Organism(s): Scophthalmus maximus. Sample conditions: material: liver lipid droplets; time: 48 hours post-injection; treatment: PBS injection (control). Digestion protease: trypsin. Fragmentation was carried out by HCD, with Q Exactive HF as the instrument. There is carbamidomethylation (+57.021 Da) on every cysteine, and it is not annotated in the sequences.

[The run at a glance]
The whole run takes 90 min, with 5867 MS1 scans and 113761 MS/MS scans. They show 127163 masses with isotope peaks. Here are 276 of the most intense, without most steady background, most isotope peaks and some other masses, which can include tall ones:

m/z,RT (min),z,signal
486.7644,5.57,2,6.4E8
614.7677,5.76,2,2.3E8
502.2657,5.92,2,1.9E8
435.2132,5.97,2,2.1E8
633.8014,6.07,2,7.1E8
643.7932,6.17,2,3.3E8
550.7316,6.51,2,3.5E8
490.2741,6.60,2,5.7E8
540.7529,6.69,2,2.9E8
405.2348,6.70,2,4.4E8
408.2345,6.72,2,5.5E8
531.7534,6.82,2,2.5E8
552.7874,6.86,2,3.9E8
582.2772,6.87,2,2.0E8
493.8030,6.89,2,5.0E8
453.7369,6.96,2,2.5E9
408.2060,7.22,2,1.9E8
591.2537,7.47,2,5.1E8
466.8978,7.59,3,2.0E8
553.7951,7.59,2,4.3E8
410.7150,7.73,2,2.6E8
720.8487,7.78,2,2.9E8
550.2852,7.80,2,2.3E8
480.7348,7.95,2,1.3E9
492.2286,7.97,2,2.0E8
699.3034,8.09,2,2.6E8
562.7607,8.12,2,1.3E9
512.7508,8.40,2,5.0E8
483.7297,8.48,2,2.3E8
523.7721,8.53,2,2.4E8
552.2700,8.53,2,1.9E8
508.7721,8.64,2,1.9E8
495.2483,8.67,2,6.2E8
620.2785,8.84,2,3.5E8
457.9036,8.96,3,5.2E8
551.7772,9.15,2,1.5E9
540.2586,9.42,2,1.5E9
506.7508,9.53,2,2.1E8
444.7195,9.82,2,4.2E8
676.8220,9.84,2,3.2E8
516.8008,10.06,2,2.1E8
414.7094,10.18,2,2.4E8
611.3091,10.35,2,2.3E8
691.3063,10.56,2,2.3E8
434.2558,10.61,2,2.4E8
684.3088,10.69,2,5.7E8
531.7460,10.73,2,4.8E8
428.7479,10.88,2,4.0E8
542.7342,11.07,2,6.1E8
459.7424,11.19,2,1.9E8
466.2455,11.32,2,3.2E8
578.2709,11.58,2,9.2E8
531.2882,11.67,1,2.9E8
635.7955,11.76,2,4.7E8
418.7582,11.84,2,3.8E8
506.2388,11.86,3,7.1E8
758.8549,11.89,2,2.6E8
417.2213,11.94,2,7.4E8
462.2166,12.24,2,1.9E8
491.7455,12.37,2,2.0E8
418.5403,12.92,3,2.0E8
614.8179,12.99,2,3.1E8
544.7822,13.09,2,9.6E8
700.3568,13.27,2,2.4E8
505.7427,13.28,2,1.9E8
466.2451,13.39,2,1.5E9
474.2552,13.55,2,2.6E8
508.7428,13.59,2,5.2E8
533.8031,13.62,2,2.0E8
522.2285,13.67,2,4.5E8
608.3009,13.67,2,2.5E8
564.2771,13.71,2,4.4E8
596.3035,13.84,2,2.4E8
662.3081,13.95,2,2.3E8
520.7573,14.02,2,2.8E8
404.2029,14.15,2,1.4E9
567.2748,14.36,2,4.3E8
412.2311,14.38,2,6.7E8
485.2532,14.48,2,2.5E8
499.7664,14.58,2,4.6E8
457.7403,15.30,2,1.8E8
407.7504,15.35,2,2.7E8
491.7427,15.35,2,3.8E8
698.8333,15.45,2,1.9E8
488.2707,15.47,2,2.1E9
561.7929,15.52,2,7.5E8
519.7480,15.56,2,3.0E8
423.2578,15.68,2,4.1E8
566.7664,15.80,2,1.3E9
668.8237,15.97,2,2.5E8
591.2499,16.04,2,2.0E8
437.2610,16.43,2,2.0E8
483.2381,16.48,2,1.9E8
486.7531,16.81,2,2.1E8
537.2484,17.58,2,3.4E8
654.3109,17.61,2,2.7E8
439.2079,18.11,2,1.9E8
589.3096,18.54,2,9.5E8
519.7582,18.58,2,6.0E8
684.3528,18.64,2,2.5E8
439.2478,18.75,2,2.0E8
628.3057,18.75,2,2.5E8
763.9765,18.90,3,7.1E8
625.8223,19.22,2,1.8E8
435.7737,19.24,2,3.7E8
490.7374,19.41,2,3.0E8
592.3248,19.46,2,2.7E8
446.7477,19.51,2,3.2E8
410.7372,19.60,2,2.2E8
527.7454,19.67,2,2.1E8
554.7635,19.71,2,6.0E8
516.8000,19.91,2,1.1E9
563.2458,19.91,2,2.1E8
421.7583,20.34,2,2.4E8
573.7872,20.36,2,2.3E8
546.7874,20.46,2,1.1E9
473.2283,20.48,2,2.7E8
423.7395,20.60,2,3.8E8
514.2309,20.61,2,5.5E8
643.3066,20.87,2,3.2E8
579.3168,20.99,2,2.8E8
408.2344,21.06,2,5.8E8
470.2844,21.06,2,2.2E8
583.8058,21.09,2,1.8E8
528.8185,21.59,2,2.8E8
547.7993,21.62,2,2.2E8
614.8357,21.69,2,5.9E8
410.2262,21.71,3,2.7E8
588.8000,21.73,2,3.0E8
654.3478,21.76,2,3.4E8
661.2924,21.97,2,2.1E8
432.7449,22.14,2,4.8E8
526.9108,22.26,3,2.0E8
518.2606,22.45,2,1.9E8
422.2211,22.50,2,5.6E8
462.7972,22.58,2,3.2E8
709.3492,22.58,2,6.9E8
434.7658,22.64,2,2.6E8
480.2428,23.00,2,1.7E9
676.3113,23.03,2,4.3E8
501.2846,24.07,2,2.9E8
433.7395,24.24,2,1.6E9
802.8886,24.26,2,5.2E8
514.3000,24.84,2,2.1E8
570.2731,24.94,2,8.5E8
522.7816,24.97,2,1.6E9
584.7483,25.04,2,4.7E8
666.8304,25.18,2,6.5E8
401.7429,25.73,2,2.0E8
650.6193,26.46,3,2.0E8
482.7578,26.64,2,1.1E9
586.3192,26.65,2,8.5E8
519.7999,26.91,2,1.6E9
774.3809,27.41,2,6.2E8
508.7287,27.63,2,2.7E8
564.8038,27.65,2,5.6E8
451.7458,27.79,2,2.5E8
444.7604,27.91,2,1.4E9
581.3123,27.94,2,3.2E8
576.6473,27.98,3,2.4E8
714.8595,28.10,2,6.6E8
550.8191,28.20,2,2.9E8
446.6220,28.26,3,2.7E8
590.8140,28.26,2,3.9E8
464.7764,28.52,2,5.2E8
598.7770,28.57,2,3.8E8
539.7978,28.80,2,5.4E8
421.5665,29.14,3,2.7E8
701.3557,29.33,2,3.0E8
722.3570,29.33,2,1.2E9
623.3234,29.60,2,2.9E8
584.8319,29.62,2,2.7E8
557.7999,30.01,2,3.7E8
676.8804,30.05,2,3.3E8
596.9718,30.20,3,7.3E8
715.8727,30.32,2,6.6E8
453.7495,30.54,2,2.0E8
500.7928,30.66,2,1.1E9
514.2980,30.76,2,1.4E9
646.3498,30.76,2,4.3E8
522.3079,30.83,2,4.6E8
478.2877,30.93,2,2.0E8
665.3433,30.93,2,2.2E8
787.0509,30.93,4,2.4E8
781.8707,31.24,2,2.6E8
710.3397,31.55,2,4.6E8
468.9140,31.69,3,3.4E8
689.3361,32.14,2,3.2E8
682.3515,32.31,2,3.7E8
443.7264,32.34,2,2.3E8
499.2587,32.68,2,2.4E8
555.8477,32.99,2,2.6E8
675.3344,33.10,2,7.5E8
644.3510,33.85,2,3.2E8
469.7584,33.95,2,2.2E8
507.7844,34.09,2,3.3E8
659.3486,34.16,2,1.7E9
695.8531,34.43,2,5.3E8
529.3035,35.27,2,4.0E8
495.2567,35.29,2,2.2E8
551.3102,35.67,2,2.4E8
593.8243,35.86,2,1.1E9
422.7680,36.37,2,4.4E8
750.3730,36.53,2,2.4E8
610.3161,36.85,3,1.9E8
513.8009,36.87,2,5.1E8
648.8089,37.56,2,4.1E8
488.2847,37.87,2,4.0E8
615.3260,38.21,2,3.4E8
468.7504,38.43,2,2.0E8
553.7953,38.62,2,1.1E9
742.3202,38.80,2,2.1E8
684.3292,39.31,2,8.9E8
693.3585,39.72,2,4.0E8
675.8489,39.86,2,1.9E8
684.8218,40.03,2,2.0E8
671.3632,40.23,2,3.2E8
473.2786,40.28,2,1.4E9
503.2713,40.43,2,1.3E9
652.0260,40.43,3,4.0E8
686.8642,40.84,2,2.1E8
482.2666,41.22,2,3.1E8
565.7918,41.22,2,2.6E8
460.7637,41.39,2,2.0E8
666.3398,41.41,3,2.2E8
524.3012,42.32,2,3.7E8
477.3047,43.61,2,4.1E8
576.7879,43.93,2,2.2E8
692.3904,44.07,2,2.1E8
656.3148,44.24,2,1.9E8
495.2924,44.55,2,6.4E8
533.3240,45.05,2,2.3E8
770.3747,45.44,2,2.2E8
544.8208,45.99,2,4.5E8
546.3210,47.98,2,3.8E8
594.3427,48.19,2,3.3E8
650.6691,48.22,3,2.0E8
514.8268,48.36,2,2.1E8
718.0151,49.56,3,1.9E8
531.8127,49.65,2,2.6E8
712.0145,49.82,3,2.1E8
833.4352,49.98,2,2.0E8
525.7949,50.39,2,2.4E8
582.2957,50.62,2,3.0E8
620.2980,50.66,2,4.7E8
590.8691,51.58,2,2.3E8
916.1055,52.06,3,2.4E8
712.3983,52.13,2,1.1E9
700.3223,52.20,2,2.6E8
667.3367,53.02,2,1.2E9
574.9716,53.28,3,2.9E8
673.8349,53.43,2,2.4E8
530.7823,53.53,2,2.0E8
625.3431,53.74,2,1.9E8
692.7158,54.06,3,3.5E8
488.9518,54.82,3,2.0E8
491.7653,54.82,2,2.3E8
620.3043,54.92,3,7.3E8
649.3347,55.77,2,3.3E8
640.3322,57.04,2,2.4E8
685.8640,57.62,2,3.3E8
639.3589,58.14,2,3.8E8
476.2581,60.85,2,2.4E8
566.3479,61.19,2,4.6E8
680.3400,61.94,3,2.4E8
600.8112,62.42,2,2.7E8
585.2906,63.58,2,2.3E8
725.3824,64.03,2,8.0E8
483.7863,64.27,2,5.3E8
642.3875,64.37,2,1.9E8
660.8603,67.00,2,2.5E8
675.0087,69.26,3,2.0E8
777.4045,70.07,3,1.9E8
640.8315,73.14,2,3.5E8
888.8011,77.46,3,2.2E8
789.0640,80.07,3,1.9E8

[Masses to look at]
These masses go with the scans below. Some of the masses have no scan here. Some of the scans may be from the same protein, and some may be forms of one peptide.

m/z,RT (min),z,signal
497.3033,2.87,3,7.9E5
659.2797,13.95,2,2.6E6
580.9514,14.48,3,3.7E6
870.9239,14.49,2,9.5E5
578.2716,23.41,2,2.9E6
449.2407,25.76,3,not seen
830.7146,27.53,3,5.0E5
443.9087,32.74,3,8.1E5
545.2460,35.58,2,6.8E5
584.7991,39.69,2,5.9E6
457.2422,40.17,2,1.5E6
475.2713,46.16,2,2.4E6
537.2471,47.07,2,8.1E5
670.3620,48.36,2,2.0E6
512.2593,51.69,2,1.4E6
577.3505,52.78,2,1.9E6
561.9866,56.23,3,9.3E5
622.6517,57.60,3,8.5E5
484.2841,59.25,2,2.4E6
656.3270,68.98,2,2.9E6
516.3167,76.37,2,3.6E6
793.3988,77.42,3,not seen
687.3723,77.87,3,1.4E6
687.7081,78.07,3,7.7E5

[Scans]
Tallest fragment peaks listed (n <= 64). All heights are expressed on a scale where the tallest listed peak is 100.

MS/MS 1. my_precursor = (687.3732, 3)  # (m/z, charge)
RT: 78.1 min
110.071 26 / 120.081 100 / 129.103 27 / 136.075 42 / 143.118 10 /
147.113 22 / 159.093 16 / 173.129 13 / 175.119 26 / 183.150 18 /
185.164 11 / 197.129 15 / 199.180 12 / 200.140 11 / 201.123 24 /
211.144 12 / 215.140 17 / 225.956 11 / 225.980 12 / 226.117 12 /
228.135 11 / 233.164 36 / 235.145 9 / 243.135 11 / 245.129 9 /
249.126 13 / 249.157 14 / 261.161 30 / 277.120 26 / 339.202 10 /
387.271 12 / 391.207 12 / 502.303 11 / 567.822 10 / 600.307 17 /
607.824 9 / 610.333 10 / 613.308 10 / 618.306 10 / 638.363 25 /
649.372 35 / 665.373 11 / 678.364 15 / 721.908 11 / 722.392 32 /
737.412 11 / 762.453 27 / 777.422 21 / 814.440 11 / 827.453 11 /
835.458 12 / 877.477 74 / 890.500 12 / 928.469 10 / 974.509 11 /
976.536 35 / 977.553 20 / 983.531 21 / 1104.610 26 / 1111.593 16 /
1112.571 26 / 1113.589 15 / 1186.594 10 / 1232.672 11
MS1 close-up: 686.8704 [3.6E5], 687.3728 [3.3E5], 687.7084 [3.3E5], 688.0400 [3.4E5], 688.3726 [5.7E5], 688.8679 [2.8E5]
Ions assigned:
175.119: y1
387.271: y3
502.303: y4
649.372: y5
762.453: y6
877.477: y7
976.536: y8
1104.610: y9
1232.672: y10
721.908: y12^2
201.123: b2
618.306: b6
243.135: y4-17^2
607.824: y10-18^2
827.453: y14-18^2
600.307: b6-18
173.129: a2
339.202: int(PLQ)
120.081: immonium F
Ranked matches:
1. LSTSQTPLQQVDLFDLVR, near certain

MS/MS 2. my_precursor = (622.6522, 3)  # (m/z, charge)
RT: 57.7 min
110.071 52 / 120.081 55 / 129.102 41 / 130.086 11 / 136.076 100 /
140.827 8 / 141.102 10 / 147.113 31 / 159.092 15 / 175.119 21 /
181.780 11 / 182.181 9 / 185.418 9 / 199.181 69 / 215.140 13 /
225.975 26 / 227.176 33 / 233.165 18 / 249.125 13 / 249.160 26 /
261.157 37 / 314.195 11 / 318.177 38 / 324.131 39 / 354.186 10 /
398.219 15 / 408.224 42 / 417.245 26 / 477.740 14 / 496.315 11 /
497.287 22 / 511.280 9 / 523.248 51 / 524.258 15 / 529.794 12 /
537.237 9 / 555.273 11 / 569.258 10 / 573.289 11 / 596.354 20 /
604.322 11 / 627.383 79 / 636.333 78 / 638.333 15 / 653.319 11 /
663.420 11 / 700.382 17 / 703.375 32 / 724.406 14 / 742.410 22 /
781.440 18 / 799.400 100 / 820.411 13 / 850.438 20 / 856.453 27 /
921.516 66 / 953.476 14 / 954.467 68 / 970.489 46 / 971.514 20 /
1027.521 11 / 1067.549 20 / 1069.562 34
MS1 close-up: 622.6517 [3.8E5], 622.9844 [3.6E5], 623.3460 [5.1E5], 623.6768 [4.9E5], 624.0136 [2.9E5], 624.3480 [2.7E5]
Ions assigned:
147.113: y1
408.224: y4
523.248: y5
636.333: y6
799.400: y7
1027.521: y9
261.157: b2
398.219: b3
497.287: b4
596.354: b5
724.406: b6
954.467: b8
477.740: b8^2
1067.549: b9
129.102: y1-18
130.086: y1-17
233.165: a2
110.071: immonium H
120.081: immonium F
136.076: immonium Y
Ranked matches:
1. IFHVVQDDLYIDFGGK, near certain
Likely interfering peptide: LITSVADVVNNDPLVGNK, charge 3, m/z 623.34; its peaks: b2 227.176, y3 318.177, y4 417.245, y6 627.383, y7 742.410, y8 856.453, y9 970.489, y10 1069.562

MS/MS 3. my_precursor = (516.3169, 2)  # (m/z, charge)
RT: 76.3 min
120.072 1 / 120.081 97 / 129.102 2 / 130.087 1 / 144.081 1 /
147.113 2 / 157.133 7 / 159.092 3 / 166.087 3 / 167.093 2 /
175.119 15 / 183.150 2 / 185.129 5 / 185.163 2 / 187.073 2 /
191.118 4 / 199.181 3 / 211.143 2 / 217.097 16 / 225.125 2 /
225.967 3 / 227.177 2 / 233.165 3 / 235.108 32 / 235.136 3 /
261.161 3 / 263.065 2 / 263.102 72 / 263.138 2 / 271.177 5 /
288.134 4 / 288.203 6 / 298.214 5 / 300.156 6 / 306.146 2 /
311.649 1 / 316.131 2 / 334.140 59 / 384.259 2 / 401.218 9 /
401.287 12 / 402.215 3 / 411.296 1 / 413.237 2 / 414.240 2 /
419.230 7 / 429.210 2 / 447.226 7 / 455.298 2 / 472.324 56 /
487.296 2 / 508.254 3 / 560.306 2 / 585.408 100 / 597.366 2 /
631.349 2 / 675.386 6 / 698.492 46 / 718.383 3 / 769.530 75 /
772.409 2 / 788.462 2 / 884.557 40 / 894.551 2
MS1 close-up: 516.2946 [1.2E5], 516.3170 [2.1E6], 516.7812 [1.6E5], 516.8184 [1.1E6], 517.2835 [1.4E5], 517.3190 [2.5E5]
Ions assigned:
175.119: y1
288.203: y2
401.287: y3
472.324: y4
585.408: y5
698.492: y6
769.530: y7
884.557: y8
263.102: b2
334.140: b3
447.226: b4
560.306: b5
631.349: b6
271.177: y2-17
384.259: y3-17
455.298: y4-17
316.131: b3-18
429.210: b4-18
235.108: a2
306.146: a3
419.230: a4
157.133: int(AL-28)
185.129: int(AL)
187.073: int(DA)
199.181: int(LL-28)
227.177: int(LL)
298.214: int(ALL)
300.156: int(DAL)
411.296: int(LLAL)
413.237: int(DALL)
120.081: immonium F
Ranked matches:
1. FDALLALLR, near certain

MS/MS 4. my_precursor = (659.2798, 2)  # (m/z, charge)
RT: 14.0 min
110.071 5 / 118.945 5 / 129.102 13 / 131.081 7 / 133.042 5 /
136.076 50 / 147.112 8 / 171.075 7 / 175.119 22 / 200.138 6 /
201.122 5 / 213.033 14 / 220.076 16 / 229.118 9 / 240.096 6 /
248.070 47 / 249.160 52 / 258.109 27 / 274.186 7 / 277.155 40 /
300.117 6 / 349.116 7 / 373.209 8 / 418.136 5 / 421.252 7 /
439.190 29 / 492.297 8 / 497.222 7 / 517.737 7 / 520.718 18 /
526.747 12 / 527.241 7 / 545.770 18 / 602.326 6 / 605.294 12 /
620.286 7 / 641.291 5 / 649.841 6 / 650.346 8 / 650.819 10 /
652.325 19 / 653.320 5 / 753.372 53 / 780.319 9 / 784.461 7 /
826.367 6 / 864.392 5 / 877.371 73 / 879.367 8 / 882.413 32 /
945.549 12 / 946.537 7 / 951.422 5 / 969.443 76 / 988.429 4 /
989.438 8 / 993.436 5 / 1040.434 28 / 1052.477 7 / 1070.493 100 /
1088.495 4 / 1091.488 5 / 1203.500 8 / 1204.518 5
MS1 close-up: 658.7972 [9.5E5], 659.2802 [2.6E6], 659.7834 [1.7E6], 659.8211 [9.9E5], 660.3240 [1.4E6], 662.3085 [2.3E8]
Ions assigned:
175.119: y1
274.186: y2
421.252: y3
492.297: y4
652.325: y5
753.372: y6
882.413: y7
969.443: y8
1070.493: y9
248.070: b2
349.116: b3
864.392: y7-18
951.422: y8-18
1052.477: y9-18
526.747: y9-18^2
527.241: y9-17^2
418.136: b4-18
220.076: a2
133.042: immonium C(cam)
Ranked matches:
1. SCTSETCAFVR, near certain

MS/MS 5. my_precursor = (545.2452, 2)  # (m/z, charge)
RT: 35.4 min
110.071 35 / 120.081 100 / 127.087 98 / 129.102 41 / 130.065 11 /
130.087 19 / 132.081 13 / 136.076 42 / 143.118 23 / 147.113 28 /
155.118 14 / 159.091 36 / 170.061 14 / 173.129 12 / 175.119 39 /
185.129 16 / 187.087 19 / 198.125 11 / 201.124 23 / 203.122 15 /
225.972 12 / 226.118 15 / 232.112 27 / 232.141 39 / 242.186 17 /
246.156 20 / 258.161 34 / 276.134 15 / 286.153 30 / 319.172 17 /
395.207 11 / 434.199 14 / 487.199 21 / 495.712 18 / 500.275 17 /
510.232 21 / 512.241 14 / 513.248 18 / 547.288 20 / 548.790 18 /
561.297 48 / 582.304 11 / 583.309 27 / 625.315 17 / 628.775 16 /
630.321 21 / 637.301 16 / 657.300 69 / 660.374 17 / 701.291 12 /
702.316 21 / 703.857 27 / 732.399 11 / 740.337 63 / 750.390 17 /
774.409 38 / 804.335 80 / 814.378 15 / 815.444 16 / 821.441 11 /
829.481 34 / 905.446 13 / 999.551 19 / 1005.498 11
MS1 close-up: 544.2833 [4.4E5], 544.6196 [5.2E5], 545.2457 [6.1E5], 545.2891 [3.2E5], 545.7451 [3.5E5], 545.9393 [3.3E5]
Ions assigned:
175.119: y1
232.141: y2
510.232: y4
657.300: y5
804.335: y6
495.712: y7^2
286.153: b2
740.337: y6-64
487.199: y7-17^2
258.161: a2
513.248: parent-64^2
120.081: immonium F
136.076: immonium Y
159.091: immonium W
Ranked matches:
1. VWM(ox)FYDGR, near certain
Likely interfering peptide: KDPELFQNVSEGLR, charge 3, m/z 544.62; its peaks: y5 561.297, b5 583.309, y6 660.374, y7 774.409

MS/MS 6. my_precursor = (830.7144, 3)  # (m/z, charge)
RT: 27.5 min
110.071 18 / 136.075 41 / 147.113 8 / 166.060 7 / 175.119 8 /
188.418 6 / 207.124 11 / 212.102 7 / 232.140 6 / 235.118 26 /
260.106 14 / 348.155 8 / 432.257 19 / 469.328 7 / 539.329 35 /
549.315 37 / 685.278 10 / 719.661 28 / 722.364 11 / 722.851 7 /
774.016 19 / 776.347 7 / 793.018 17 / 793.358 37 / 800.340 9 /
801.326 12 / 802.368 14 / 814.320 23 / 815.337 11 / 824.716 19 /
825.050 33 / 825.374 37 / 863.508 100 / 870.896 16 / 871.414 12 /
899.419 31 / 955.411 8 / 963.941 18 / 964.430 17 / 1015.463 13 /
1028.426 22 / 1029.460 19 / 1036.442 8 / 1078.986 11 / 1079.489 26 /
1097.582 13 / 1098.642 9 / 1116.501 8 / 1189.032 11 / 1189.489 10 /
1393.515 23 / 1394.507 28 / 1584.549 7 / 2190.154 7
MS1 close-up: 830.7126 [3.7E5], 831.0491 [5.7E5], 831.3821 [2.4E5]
Ions assigned:
175.119: y1
539.329: y5
863.508: y8
432.257: y8^2
549.315: y10^2
722.364: y13^2
802.368: y14^2
870.896: y15^2
899.419: y16^2
963.941: y17^2
1078.986: y19^2
719.661: y19^3
774.016: y20^3
1189.032: y21^2
793.018: y21^3
1393.515: b12
814.320: b14^2
824.716: parent-18^3
825.050: parent-17^3
207.124: int(PH-28)
212.102: int(PN)
235.118: int(PH)
110.071: immonium H
136.075: immonium Y
793.358: y21^3 13C
1079.489: y19^2 13C
1394.507: b12 13C
Ranked matches:
1. LGYTEEGHCCGEPHPNLPGPLR, near certain

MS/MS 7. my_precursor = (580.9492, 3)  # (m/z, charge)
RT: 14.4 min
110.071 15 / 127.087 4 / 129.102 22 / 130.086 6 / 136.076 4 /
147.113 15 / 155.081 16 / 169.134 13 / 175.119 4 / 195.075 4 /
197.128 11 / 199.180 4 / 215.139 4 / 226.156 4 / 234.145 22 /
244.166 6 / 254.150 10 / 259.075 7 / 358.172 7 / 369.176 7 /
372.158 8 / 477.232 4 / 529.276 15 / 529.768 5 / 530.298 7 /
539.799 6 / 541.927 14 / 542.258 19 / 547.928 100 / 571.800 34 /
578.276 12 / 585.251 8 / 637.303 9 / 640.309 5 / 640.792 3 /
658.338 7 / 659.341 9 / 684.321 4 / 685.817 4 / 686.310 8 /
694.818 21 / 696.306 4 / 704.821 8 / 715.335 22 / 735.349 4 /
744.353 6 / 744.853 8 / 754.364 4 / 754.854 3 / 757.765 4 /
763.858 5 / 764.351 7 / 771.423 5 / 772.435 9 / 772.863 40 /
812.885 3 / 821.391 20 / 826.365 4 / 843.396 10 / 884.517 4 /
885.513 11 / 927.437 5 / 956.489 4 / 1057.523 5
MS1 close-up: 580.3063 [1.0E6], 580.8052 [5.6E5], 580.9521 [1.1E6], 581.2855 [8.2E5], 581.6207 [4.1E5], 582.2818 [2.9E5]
Ions assigned:
147.113: y1
234.145: y2
477.232: y4
578.276: y5
715.335: y6
358.172: y6^2
843.396: y7
956.489: y8
1057.523: y9
637.303: y11^2
694.818: y12^2
744.353: y13^2
772.863: y14^2
821.391: y15^2
547.928: y15^3
197.128: b2
254.150: b3
684.321: b7
754.364: b14^2
129.102: y1-18
130.086: y1-17
826.365: y7-17
685.817: y12-18^2
686.310: y12-17^2
735.349: y13-18^2
763.858: y14-18^2
764.351: y14-17^2
812.885: y15-17^2
169.134: a2
226.156: a3
127.087: int(PG-28)
155.081: int(PG)
215.139: int(TL)
369.176: int(PGVD)
585.251: int(PGVDTD)
110.071: immonium H
744.853: y13^2 13C
Ranked matches:
1. VPGVDTDTLQHTNESK, near certain

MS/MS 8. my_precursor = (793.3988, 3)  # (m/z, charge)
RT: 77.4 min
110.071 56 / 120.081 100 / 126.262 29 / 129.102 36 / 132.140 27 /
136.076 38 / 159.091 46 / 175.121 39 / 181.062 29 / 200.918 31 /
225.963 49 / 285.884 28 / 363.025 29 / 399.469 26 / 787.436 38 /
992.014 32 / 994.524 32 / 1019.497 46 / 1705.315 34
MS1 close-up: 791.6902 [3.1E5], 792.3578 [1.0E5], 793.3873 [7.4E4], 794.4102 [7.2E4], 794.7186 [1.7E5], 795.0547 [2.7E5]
Ions assigned: none made
Ranked matches: unidentified

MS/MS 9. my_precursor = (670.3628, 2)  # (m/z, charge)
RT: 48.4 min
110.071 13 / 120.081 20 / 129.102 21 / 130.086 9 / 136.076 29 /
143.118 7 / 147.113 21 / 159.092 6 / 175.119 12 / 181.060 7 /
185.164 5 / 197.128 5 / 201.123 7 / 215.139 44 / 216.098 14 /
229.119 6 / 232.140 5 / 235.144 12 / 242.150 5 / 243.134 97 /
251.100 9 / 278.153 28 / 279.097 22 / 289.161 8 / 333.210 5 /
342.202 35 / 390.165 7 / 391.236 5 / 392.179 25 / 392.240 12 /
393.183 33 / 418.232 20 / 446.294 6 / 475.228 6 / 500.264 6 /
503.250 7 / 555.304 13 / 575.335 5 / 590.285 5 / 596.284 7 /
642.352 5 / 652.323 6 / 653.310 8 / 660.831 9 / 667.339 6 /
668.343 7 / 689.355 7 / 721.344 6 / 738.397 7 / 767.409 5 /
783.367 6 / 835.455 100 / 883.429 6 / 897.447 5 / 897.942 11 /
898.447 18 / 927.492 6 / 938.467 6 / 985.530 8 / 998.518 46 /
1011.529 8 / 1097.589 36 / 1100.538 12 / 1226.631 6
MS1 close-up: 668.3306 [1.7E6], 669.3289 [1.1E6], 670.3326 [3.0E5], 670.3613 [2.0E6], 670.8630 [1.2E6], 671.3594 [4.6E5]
Ions assigned:
147.113: y1
333.210: y3
446.294: y4
575.335: y5
738.397: y6
835.455: y7
418.232: y7^2
998.518: y8
1097.589: y9
1226.631: y10
243.134: b2
342.202: b3
129.102: y1-18
130.086: y1-17
215.139: a2
201.123: int(LS)
229.119: int(EV)
390.165: int(PYE)
392.179: int(EVY)
503.250: int(PYEL)
590.285: int(PYELS)
136.076: immonium Y
Ranked matches:
1. LEVYPYELSVK, near certain

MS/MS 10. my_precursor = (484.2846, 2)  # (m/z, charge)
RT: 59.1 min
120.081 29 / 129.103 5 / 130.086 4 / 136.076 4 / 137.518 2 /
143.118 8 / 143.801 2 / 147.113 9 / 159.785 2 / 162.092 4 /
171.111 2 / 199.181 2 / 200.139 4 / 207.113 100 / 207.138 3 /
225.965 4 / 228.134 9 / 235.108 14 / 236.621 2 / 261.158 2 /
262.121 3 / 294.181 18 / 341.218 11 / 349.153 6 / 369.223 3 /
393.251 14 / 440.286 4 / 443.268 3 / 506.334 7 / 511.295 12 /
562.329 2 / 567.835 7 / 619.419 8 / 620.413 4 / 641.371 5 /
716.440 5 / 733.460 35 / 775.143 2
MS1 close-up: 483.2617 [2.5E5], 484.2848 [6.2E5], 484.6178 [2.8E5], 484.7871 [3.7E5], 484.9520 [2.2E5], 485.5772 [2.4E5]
Ions assigned:
147.113: y1
294.181: y2
393.251: y3
506.334: y4
619.419: y5
733.460: y6
235.108: b2
349.153: b3
129.103: y1-18
130.086: y1-17
716.440: y6-17
207.113: a2
200.139: int(NL-28)
228.134: int(NL)
262.121: int(FN)
341.218: int(NLI)
440.286: int(NLIV)
120.081: immonium F
Ranked matches:
1. SFNLIVFK, near certain

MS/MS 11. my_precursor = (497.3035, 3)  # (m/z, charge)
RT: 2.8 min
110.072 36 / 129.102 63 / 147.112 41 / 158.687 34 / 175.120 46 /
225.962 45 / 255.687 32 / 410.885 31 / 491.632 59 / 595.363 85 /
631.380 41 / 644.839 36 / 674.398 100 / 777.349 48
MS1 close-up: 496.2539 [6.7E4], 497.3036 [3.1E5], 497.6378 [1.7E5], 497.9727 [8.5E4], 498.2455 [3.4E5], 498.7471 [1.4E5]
Ions assigned: none made
Ranked matches: unassigned

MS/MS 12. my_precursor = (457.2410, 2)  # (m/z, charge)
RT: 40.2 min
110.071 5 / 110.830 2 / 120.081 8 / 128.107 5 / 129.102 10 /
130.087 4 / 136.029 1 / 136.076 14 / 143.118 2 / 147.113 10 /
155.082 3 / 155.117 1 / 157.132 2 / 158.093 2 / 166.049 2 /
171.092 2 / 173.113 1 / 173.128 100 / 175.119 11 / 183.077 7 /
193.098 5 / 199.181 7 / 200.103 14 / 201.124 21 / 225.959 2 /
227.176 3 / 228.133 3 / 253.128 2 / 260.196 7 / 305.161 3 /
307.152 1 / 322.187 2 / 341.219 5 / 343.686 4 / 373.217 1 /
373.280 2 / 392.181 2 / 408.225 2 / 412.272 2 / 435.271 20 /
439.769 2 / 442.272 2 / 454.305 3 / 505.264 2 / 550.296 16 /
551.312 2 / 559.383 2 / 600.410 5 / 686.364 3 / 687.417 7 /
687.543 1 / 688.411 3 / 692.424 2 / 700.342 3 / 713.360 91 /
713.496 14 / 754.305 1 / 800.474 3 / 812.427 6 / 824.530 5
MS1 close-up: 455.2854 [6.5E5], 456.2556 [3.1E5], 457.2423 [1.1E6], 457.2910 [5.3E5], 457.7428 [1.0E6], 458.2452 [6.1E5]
Ions assigned:
175.119: y1
322.187: y2
435.271: y3
550.296: y4
713.360: y5
812.427: y6
201.124: b2
158.093: y1-17
305.161: y2-17
173.128: a2
392.181: int(YDI)
120.081: immonium F
136.076: immonium Y
Ranked matches:
1. TVYDIFR, near certain

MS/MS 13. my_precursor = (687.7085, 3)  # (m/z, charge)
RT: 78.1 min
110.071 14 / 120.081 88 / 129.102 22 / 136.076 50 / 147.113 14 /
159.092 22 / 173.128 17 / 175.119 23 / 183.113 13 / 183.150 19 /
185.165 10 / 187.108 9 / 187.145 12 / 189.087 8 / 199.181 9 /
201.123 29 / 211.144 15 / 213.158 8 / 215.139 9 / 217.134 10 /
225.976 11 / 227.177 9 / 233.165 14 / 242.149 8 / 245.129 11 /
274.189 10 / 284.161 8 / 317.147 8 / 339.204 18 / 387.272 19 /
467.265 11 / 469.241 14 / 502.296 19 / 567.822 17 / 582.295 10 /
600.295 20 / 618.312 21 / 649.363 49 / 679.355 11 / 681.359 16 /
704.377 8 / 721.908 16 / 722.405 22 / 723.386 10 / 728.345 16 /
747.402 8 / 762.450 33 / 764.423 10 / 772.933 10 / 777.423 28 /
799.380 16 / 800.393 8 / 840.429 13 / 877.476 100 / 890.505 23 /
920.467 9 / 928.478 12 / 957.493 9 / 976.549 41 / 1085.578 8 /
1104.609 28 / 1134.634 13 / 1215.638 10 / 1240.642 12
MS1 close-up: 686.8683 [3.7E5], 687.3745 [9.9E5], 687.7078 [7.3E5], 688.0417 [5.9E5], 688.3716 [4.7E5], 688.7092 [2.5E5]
Ions assigned:
175.119: y1
274.189: y2
387.272: y3
502.296: y4
649.363: y5
762.450: y6
877.476: y7
976.549: y8
1104.609: y9
721.908: y12^2
201.123: b2
618.312: b6
1215.638: y10-17
183.113: b2-18
284.161: b3-18
600.295: b6-18
173.128: a2
681.359: parent-18^3
183.150: int(PL-28)
189.087: int(ST)
211.144: int(PL)
242.149: int(LQ)
317.147: int(TSQ)
339.204: int(PLQ)
467.265: int(PLQQ)
120.081: immonium F
722.405: y12^2 13C
Ranked matches:
1. LSTSQTPLQQVDLFDLVR via the M+1 peak, near certain

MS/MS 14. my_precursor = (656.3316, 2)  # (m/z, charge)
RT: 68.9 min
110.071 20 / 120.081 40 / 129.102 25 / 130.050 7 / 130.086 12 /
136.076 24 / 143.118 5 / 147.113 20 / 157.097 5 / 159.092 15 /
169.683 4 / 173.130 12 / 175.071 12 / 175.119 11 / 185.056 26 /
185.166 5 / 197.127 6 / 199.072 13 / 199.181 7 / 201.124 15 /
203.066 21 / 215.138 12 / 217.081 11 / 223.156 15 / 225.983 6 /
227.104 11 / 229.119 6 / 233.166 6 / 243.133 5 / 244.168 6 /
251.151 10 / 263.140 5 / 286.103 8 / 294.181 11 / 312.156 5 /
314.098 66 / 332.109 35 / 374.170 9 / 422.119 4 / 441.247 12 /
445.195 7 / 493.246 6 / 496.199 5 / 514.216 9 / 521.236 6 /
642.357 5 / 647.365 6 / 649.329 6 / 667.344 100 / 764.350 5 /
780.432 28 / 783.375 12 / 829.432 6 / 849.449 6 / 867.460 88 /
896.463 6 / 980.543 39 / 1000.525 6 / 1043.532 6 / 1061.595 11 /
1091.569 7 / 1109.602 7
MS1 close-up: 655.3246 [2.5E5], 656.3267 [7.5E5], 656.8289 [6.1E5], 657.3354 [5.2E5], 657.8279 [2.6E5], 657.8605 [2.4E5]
Ions assigned:
147.113: y1
294.181: y2
441.247: y3
667.344: y5
780.432: y6
867.460: y7
980.543: y8
203.066: b2
332.109: b3
445.195: b4
129.102: y1-18
130.086: y1-17
649.329: y5-18
849.449: y7-18
1091.569: y9-18
185.056: b2-18
314.098: b3-18
514.216: b5-18
175.071: a2
173.130: int(LS-28)
199.072: int(SE-18)
201.124: int(LS)
215.138: int(EL-28)
217.081: int(SE)
227.104: int(PE)
243.133: int(EL)
374.170: int(PEF)
521.236: int(PEFF)
120.081: immonium F
Ranked matches:
1. DSELSLPEFFK, very likely

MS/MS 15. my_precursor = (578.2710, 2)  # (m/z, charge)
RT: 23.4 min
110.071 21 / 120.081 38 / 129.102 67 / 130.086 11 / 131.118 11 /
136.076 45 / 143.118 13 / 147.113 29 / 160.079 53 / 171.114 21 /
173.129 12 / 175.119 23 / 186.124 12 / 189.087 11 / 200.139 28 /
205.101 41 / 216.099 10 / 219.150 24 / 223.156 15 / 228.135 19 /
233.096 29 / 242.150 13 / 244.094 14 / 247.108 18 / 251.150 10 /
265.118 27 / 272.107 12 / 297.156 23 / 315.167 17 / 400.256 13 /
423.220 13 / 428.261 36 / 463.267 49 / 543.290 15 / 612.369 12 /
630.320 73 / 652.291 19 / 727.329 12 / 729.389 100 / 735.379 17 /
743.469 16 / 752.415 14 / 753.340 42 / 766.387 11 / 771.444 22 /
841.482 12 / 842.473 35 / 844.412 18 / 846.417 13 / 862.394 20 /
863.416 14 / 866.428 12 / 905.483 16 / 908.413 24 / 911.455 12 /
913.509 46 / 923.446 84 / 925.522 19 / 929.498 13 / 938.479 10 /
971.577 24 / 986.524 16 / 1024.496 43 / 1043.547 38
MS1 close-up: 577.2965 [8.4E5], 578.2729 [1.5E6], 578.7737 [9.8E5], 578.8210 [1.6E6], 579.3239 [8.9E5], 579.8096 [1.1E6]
Ions assigned:
147.113: y1
423.220: y3
652.291: y5
753.340: y6
866.428: y7
923.446: y8
1024.496: y9
233.096: b2
129.102: y1-18
130.086: y1-17
272.107: b3-18
205.101: a2
120.081: immonium F
Ranked matches:
1. MTGLTNDFEK, near certain

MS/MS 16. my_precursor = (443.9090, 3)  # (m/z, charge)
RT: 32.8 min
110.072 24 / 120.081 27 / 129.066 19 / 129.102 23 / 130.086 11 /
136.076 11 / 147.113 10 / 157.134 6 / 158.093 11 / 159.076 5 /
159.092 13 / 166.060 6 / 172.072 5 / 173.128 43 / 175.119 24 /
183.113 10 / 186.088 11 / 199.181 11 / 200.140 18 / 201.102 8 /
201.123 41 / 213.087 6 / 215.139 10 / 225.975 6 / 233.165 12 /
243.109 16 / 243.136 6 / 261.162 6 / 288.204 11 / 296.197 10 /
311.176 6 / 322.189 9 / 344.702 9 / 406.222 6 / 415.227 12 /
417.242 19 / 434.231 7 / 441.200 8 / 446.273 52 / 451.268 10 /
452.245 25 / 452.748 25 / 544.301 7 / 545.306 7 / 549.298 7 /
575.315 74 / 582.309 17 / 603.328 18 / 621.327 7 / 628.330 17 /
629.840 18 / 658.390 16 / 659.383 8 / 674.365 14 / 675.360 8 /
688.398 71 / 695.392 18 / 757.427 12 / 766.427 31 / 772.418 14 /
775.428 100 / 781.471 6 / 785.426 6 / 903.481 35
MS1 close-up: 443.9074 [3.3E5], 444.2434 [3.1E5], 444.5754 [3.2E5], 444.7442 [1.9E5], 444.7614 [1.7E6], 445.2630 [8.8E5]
Ions assigned:
175.119: y1
451.268: y3
582.309: y4
695.392: y5
766.427: y6
903.481: y7
452.245: y7^2
544.301: y9^2
629.840: y11^2
129.066: b2
243.109: b3
158.093: y1-17
621.327: y11-17^2
322.189: int(AIH)
110.072: immonium H
136.076: immonium Y
452.748: y7^2 13C
Ranked matches:
1. AGNAIHAIMLYR, near certain

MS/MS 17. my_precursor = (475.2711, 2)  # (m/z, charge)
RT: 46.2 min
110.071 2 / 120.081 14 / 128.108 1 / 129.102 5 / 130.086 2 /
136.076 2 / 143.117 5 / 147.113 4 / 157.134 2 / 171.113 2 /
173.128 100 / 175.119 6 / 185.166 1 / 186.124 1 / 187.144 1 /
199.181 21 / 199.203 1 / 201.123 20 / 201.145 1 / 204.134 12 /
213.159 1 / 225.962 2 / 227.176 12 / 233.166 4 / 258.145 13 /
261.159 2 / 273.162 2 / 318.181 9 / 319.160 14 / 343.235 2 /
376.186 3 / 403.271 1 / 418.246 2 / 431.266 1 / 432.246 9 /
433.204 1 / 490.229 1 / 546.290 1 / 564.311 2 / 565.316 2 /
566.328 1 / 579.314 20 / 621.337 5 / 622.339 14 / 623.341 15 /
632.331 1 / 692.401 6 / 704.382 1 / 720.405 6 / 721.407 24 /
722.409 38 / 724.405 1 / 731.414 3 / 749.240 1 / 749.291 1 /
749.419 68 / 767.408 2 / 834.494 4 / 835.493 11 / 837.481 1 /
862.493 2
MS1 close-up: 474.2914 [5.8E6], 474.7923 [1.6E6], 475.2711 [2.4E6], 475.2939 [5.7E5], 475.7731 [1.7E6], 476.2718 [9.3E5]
Ions assigned:
147.113: y1
204.134: y2
319.160: y3
432.246: y4
579.314: y5
692.401: y6
749.419: y7
201.123: b2
258.145: b3
129.102: y1-18
130.086: y1-17
186.124: y2-18
731.414: y7-18
173.128: a2
143.117: int(LG-28)
171.113: int(LG)
233.166: int(LF-28)
261.159: int(LF)
318.181: int(GLF)
376.186: int(FID)
431.266: int(LGLF)
120.081: immonium F
Ranked matches:
1. SLGLFIDGK, near certain

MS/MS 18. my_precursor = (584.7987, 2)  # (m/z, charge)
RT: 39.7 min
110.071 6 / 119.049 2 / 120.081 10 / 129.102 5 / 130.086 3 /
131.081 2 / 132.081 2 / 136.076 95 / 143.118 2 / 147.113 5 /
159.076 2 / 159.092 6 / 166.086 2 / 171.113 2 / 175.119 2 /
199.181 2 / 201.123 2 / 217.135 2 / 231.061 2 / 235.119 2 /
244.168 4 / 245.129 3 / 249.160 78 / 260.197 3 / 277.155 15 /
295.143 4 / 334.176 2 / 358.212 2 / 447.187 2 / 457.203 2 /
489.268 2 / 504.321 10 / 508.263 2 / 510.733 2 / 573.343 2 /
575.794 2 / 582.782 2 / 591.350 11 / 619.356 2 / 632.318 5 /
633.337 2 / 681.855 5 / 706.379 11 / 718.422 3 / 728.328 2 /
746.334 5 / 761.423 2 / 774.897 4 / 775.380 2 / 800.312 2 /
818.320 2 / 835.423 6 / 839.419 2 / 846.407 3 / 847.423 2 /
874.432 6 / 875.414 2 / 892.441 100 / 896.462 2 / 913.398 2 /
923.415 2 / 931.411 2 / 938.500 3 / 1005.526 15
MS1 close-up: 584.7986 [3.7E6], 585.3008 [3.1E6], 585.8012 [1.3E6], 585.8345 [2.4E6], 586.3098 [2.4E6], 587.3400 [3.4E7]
Ions assigned:
147.113: y1
260.197: y2
504.321: y4
591.350: y5
706.379: y6
835.423: y7
892.441: y8
1005.526: y9
277.155: b2
334.176: b3
129.102: y1-18
130.086: y1-17
573.343: y5-18
874.432: y8-18
875.414: y8-17
249.160: a2
575.794: parent-18^2
143.118: int(LG-28)
171.113: int(LG)
217.135: int(PF-28)
245.129: int(PF)
358.212: int(PFL)
447.187: int(DSPF)
120.081: immonium F
136.076: immonium Y
Ranked matches:
1. YLGEDSPFLK, near certain

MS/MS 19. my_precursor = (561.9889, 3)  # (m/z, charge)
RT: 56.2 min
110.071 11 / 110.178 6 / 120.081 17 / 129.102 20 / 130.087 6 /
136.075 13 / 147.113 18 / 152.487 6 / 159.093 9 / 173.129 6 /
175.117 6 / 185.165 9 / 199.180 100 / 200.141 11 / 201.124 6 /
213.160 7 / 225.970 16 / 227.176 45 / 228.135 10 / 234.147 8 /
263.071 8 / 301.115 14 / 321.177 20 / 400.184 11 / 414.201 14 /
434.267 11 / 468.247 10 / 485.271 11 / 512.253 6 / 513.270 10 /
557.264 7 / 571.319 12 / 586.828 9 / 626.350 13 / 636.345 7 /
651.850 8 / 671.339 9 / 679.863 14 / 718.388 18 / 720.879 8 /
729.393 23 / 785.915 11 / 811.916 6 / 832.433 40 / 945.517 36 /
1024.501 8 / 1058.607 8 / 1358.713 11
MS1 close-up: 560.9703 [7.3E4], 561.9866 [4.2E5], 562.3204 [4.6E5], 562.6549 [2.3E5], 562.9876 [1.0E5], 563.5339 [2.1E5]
Ions assigned:
147.113: y1
234.147: y2
321.177: y3
434.267: y4
571.319: y5
718.388: y6
832.433: y7
945.517: y8
1058.607: y9
586.828: y10^2
1358.713: y12
679.863: y12^2
729.393: y13^2
227.176: b2
626.350: b6
129.102: y1-18
130.087: y1-17
671.339: y12-17^2
720.879: y13-17^2
199.180: a2
173.129: int(IS-28)
185.165: int(IV-28)
200.141: int(NL-28)
201.124: int(IS)
213.160: int(IV)
228.135: int(NL)
301.115: int(GEN)
400.184: int(VGEN)
414.201: int(GENL)
110.071: immonium H
120.081: immonium F
Ranked matches:
1. IIVGENLINFHISSK, near certain

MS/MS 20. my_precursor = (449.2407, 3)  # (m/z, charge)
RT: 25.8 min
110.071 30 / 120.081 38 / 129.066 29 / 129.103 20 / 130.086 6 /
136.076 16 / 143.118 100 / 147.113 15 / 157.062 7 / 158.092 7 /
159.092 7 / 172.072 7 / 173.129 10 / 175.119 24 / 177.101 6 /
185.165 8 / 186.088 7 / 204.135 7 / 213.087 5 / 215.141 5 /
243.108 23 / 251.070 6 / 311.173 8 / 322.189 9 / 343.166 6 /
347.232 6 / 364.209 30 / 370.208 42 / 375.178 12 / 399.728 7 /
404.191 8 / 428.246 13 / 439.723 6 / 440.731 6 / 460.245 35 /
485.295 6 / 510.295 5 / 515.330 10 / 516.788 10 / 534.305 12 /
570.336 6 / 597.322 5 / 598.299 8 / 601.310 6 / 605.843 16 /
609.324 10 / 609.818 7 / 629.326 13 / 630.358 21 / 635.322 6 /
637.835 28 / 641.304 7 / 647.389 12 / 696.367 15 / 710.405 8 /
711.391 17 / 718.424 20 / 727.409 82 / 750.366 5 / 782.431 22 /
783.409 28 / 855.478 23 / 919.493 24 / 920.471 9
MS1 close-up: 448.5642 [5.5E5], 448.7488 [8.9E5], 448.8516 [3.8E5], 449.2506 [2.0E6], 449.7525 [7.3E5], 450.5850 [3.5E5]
Compared with scan 16, the neutral mass is about 16.00 Da heavier. Recurring here: that scan's b2, b3 and y1. Moved by the same mass, divided by the ion's charge: that scan's y4 to 598.299, y5 to 711.391, y6 to 782.431, y7 to 919.493, y7^2 to 460.245.
Ions assigned:
175.119: y1
598.299: y4
711.391: y5
782.431: y6
919.493: y7
460.245: y7^2
516.788: y8^2
609.324: y10^2
637.835: y11^2
129.066: b2
243.108: b3
635.322: b7
158.092: y1-17
534.305: y4-64
647.389: y5-64
718.424: y6-64
428.246: y7-64^2
629.326: y11-17^2
322.189: int(AIH)
110.071: immonium H
136.076: immonium Y
Ranked matches:
1. AGNAIHAIM(ox)LYR, near certain

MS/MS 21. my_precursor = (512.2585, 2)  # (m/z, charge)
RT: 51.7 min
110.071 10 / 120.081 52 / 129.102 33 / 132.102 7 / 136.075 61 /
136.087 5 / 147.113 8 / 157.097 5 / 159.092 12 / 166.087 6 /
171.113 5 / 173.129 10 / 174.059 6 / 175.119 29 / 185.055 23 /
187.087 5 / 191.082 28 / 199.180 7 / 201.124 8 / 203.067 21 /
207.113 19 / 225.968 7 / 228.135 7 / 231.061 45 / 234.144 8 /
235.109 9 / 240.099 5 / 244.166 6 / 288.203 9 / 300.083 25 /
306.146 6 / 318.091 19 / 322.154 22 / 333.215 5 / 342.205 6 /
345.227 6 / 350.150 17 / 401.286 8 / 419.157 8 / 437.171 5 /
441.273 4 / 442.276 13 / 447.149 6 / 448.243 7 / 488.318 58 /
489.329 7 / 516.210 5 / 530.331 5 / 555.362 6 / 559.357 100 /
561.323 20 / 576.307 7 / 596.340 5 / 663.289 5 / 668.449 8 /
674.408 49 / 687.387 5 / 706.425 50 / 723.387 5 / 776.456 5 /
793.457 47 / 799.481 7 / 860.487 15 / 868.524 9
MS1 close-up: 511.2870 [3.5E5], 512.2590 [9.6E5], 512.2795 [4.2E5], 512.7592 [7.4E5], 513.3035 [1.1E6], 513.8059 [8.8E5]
Ions assigned:
175.119: y1
288.203: y2
401.286: y3
488.318: y4
559.357: y5
706.425: y6
793.457: y7
231.061: b2
318.091: b3
300.083: b3-18
447.149: b4-18
203.067: a2
173.129: int(SL-28)
201.124: int(SL)
207.113: int(SF-28)
235.109: int(SF)
306.146: int(SFA)
120.081: immonium F
Ranked matches:
1. DDSFASLLR, near certain
Likely interfering peptide: YWILDVSK, charge 2, m/z 512.28; its peaks: y1 147.113, y2 234.144, y3 333.215, b2 350.150, y4 448.243, y5 561.323, y6 674.408, y7 860.487

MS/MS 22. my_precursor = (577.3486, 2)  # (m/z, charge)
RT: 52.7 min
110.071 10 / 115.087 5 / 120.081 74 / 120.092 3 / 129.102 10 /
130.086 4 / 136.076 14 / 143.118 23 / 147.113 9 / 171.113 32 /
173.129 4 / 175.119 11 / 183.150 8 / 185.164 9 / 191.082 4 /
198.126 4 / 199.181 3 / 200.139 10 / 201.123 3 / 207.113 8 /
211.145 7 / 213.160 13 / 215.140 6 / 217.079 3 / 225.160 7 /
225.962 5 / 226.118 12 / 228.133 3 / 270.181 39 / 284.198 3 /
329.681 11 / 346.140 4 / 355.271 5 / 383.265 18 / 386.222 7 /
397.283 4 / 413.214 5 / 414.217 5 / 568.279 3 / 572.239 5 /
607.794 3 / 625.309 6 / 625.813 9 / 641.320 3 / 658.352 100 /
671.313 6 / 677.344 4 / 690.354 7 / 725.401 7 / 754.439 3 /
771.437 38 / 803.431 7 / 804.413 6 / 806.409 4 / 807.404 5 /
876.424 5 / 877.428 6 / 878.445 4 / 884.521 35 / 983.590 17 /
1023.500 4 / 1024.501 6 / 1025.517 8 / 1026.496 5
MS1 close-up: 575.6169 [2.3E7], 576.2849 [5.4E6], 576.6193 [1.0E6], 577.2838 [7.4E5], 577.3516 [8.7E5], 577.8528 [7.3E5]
Ions assigned:
175.119: y1
658.352: y6
329.681: y6^2
771.437: y7
386.222: y7^2
884.521: y8
983.590: y9
171.113: b2
270.181: b3
383.265: b4
641.320: y6-17
143.118: a2
355.271: a4
183.150: int(LP-28)
185.164: int(VI-28)
211.145: int(LP)
213.160: int(VI)
215.140: int(LT)
Ranked matches:
1. AVVILPLTGDR, very likely

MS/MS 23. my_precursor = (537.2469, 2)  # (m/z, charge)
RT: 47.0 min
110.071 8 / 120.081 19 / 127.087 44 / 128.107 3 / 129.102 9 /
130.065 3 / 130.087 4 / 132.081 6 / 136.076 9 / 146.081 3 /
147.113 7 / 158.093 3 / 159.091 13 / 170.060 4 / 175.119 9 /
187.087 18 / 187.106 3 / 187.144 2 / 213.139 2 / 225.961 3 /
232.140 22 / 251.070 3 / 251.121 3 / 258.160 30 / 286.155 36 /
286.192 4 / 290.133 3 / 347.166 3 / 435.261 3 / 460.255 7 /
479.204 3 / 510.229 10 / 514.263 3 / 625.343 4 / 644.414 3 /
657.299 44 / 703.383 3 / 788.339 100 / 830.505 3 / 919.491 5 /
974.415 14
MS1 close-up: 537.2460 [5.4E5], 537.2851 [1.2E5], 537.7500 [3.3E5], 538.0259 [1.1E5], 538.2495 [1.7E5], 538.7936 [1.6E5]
Compared with scan 5, the neutral mass is about 16.00 Da lighter. Recurring here: scan 5's b2, y1, y2, y4 and y5. Shifted by that mass: scan 5's y6 to 788.339.
Ions assigned:
175.119: y1
232.140: y2
347.166: y3
510.229: y4
657.299: y5
788.339: y6
974.415: y7
286.155: b2
158.093: y1-17
479.204: y7-17^2
258.160: a2
120.081: immonium F
136.076: immonium Y
159.091: immonium W
Ranked matches:
1. VWMFYDGR, near certain

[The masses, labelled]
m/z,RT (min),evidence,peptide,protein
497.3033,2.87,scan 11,unknown,-
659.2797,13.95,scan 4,SCTSETCAFVR,carnitine O-palmitoyltransferase (A0A2U9BWN8)
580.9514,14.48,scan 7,VPGVDTDTLQHTNESK,carnitine O-palmitoyltransferase (A0A2U9BWN8)
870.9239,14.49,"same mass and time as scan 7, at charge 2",VPGVDTDTLQHTNESK,carnitine O-palmitoyltransferase (A0A2U9BWN8)
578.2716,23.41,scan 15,MTGLTNDFEK,carnitine O-palmitoyltransferase (A0A2U9BWN8)
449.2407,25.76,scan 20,AGNAIHAIM(ox)LYR,carnitine O-palmitoyltransferase (A0A2U9BWN8)
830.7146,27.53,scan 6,LGYTEEGHCCGEPHPNLPGPLR,carnitine O-palmitoyltransferase (A0A2U9BWN8)
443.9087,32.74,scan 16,AGNAIHAIMLYR,carnitine O-palmitoyltransferase (A0A2U9BWN8)
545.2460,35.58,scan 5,VWM(ox)FYDGR,carnitine O-palmitoyltransferase (A0A2U9BWN8)
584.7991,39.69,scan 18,YLGEDSPFLK,carnitine O-palmitoyltransferase (A0A2U9BWN8)
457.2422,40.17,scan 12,TVYDIFR,Aldehyde dehydrogenase domain-containing protein (A0A6A4SIE6)
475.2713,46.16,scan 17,SLGLFIDGK,Aldehyde dehydrogenase domain-containing protein (A0A6A4SIE6)
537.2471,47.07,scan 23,VWMFYDGR,carnitine O-palmitoyltransferase (A0A2U9BWN8)
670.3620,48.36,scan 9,LEVYPYELSVK,Anthrax toxin receptor (A0A8D3B6A0)
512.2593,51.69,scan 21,DDSFASLLR,Mitochondrial ribosomal protein S28 (A0A8D3BHN3)
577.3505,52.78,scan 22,AVVILPLTGDR,Anthrax toxin receptor (A0A8D3B6A0)
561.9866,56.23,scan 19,IIVGENLINFHISSK,carnitine O-palmitoyltransferase (A0A2U9BWN8)
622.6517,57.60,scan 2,IFHVVQDDLYIDFGGK,Mitochondrial ribosomal protein S28 (A0A8D3BHN3)
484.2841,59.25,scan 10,SFNLIVFK,carnitine O-palmitoyltransferase (A0A2U9BWN8)
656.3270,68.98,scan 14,DSELSLPEFFK,Uncharacterized protein (A0A6A4TIP5)
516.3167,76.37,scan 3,FDALLALLR,Anthrax toxin receptor (A0A8D3B6A0)
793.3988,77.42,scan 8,unknown,-
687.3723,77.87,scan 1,LSTSQTPLQQVDLFDLVR,carnitine O-palmitoyltransferase (A0A2U9BWN8)
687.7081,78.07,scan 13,LSTSQTPLQQVDLFDLVR via the M+1 peak,carnitine O-palmitoyltransferase (A0A2U9BWN8)

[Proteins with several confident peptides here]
- Scans 1, 4, 5, 6, 7, 10, 13, 15, 16, 18, 19, 20 and 23: 10 peptides of carnitine O-palmitoyltransferase (SMAX5B_009724, A0A2U9BWN8). These scans cover residues 203-212, 273-284, 317-332, 345-352, 456-463, 496-517, 607-617, 665-674, 683-700 and 724-738 of its 771 residues.
- Scans 2 and 21: 2 peptides of Mitochondrial ribosomal protein S28 (A0A8D3BHN3). These scans cover residues 78-86 and 105-120 of its 188 residues.
- Scans 3, 9 and 22: 3 peptides of Anthrax toxin receptor (A0A8D3B6A0). These scans cover residues 85-95, 145-155 and 450-458 of its 486 residues.
- Scans 12 and 17: 2 peptides of Aldehyde dehydrogenase domain-containing protein (F2P81_014579, A0A6A4SIE6). These scans cover residues 62-68 and 93-101 of its 836 residues.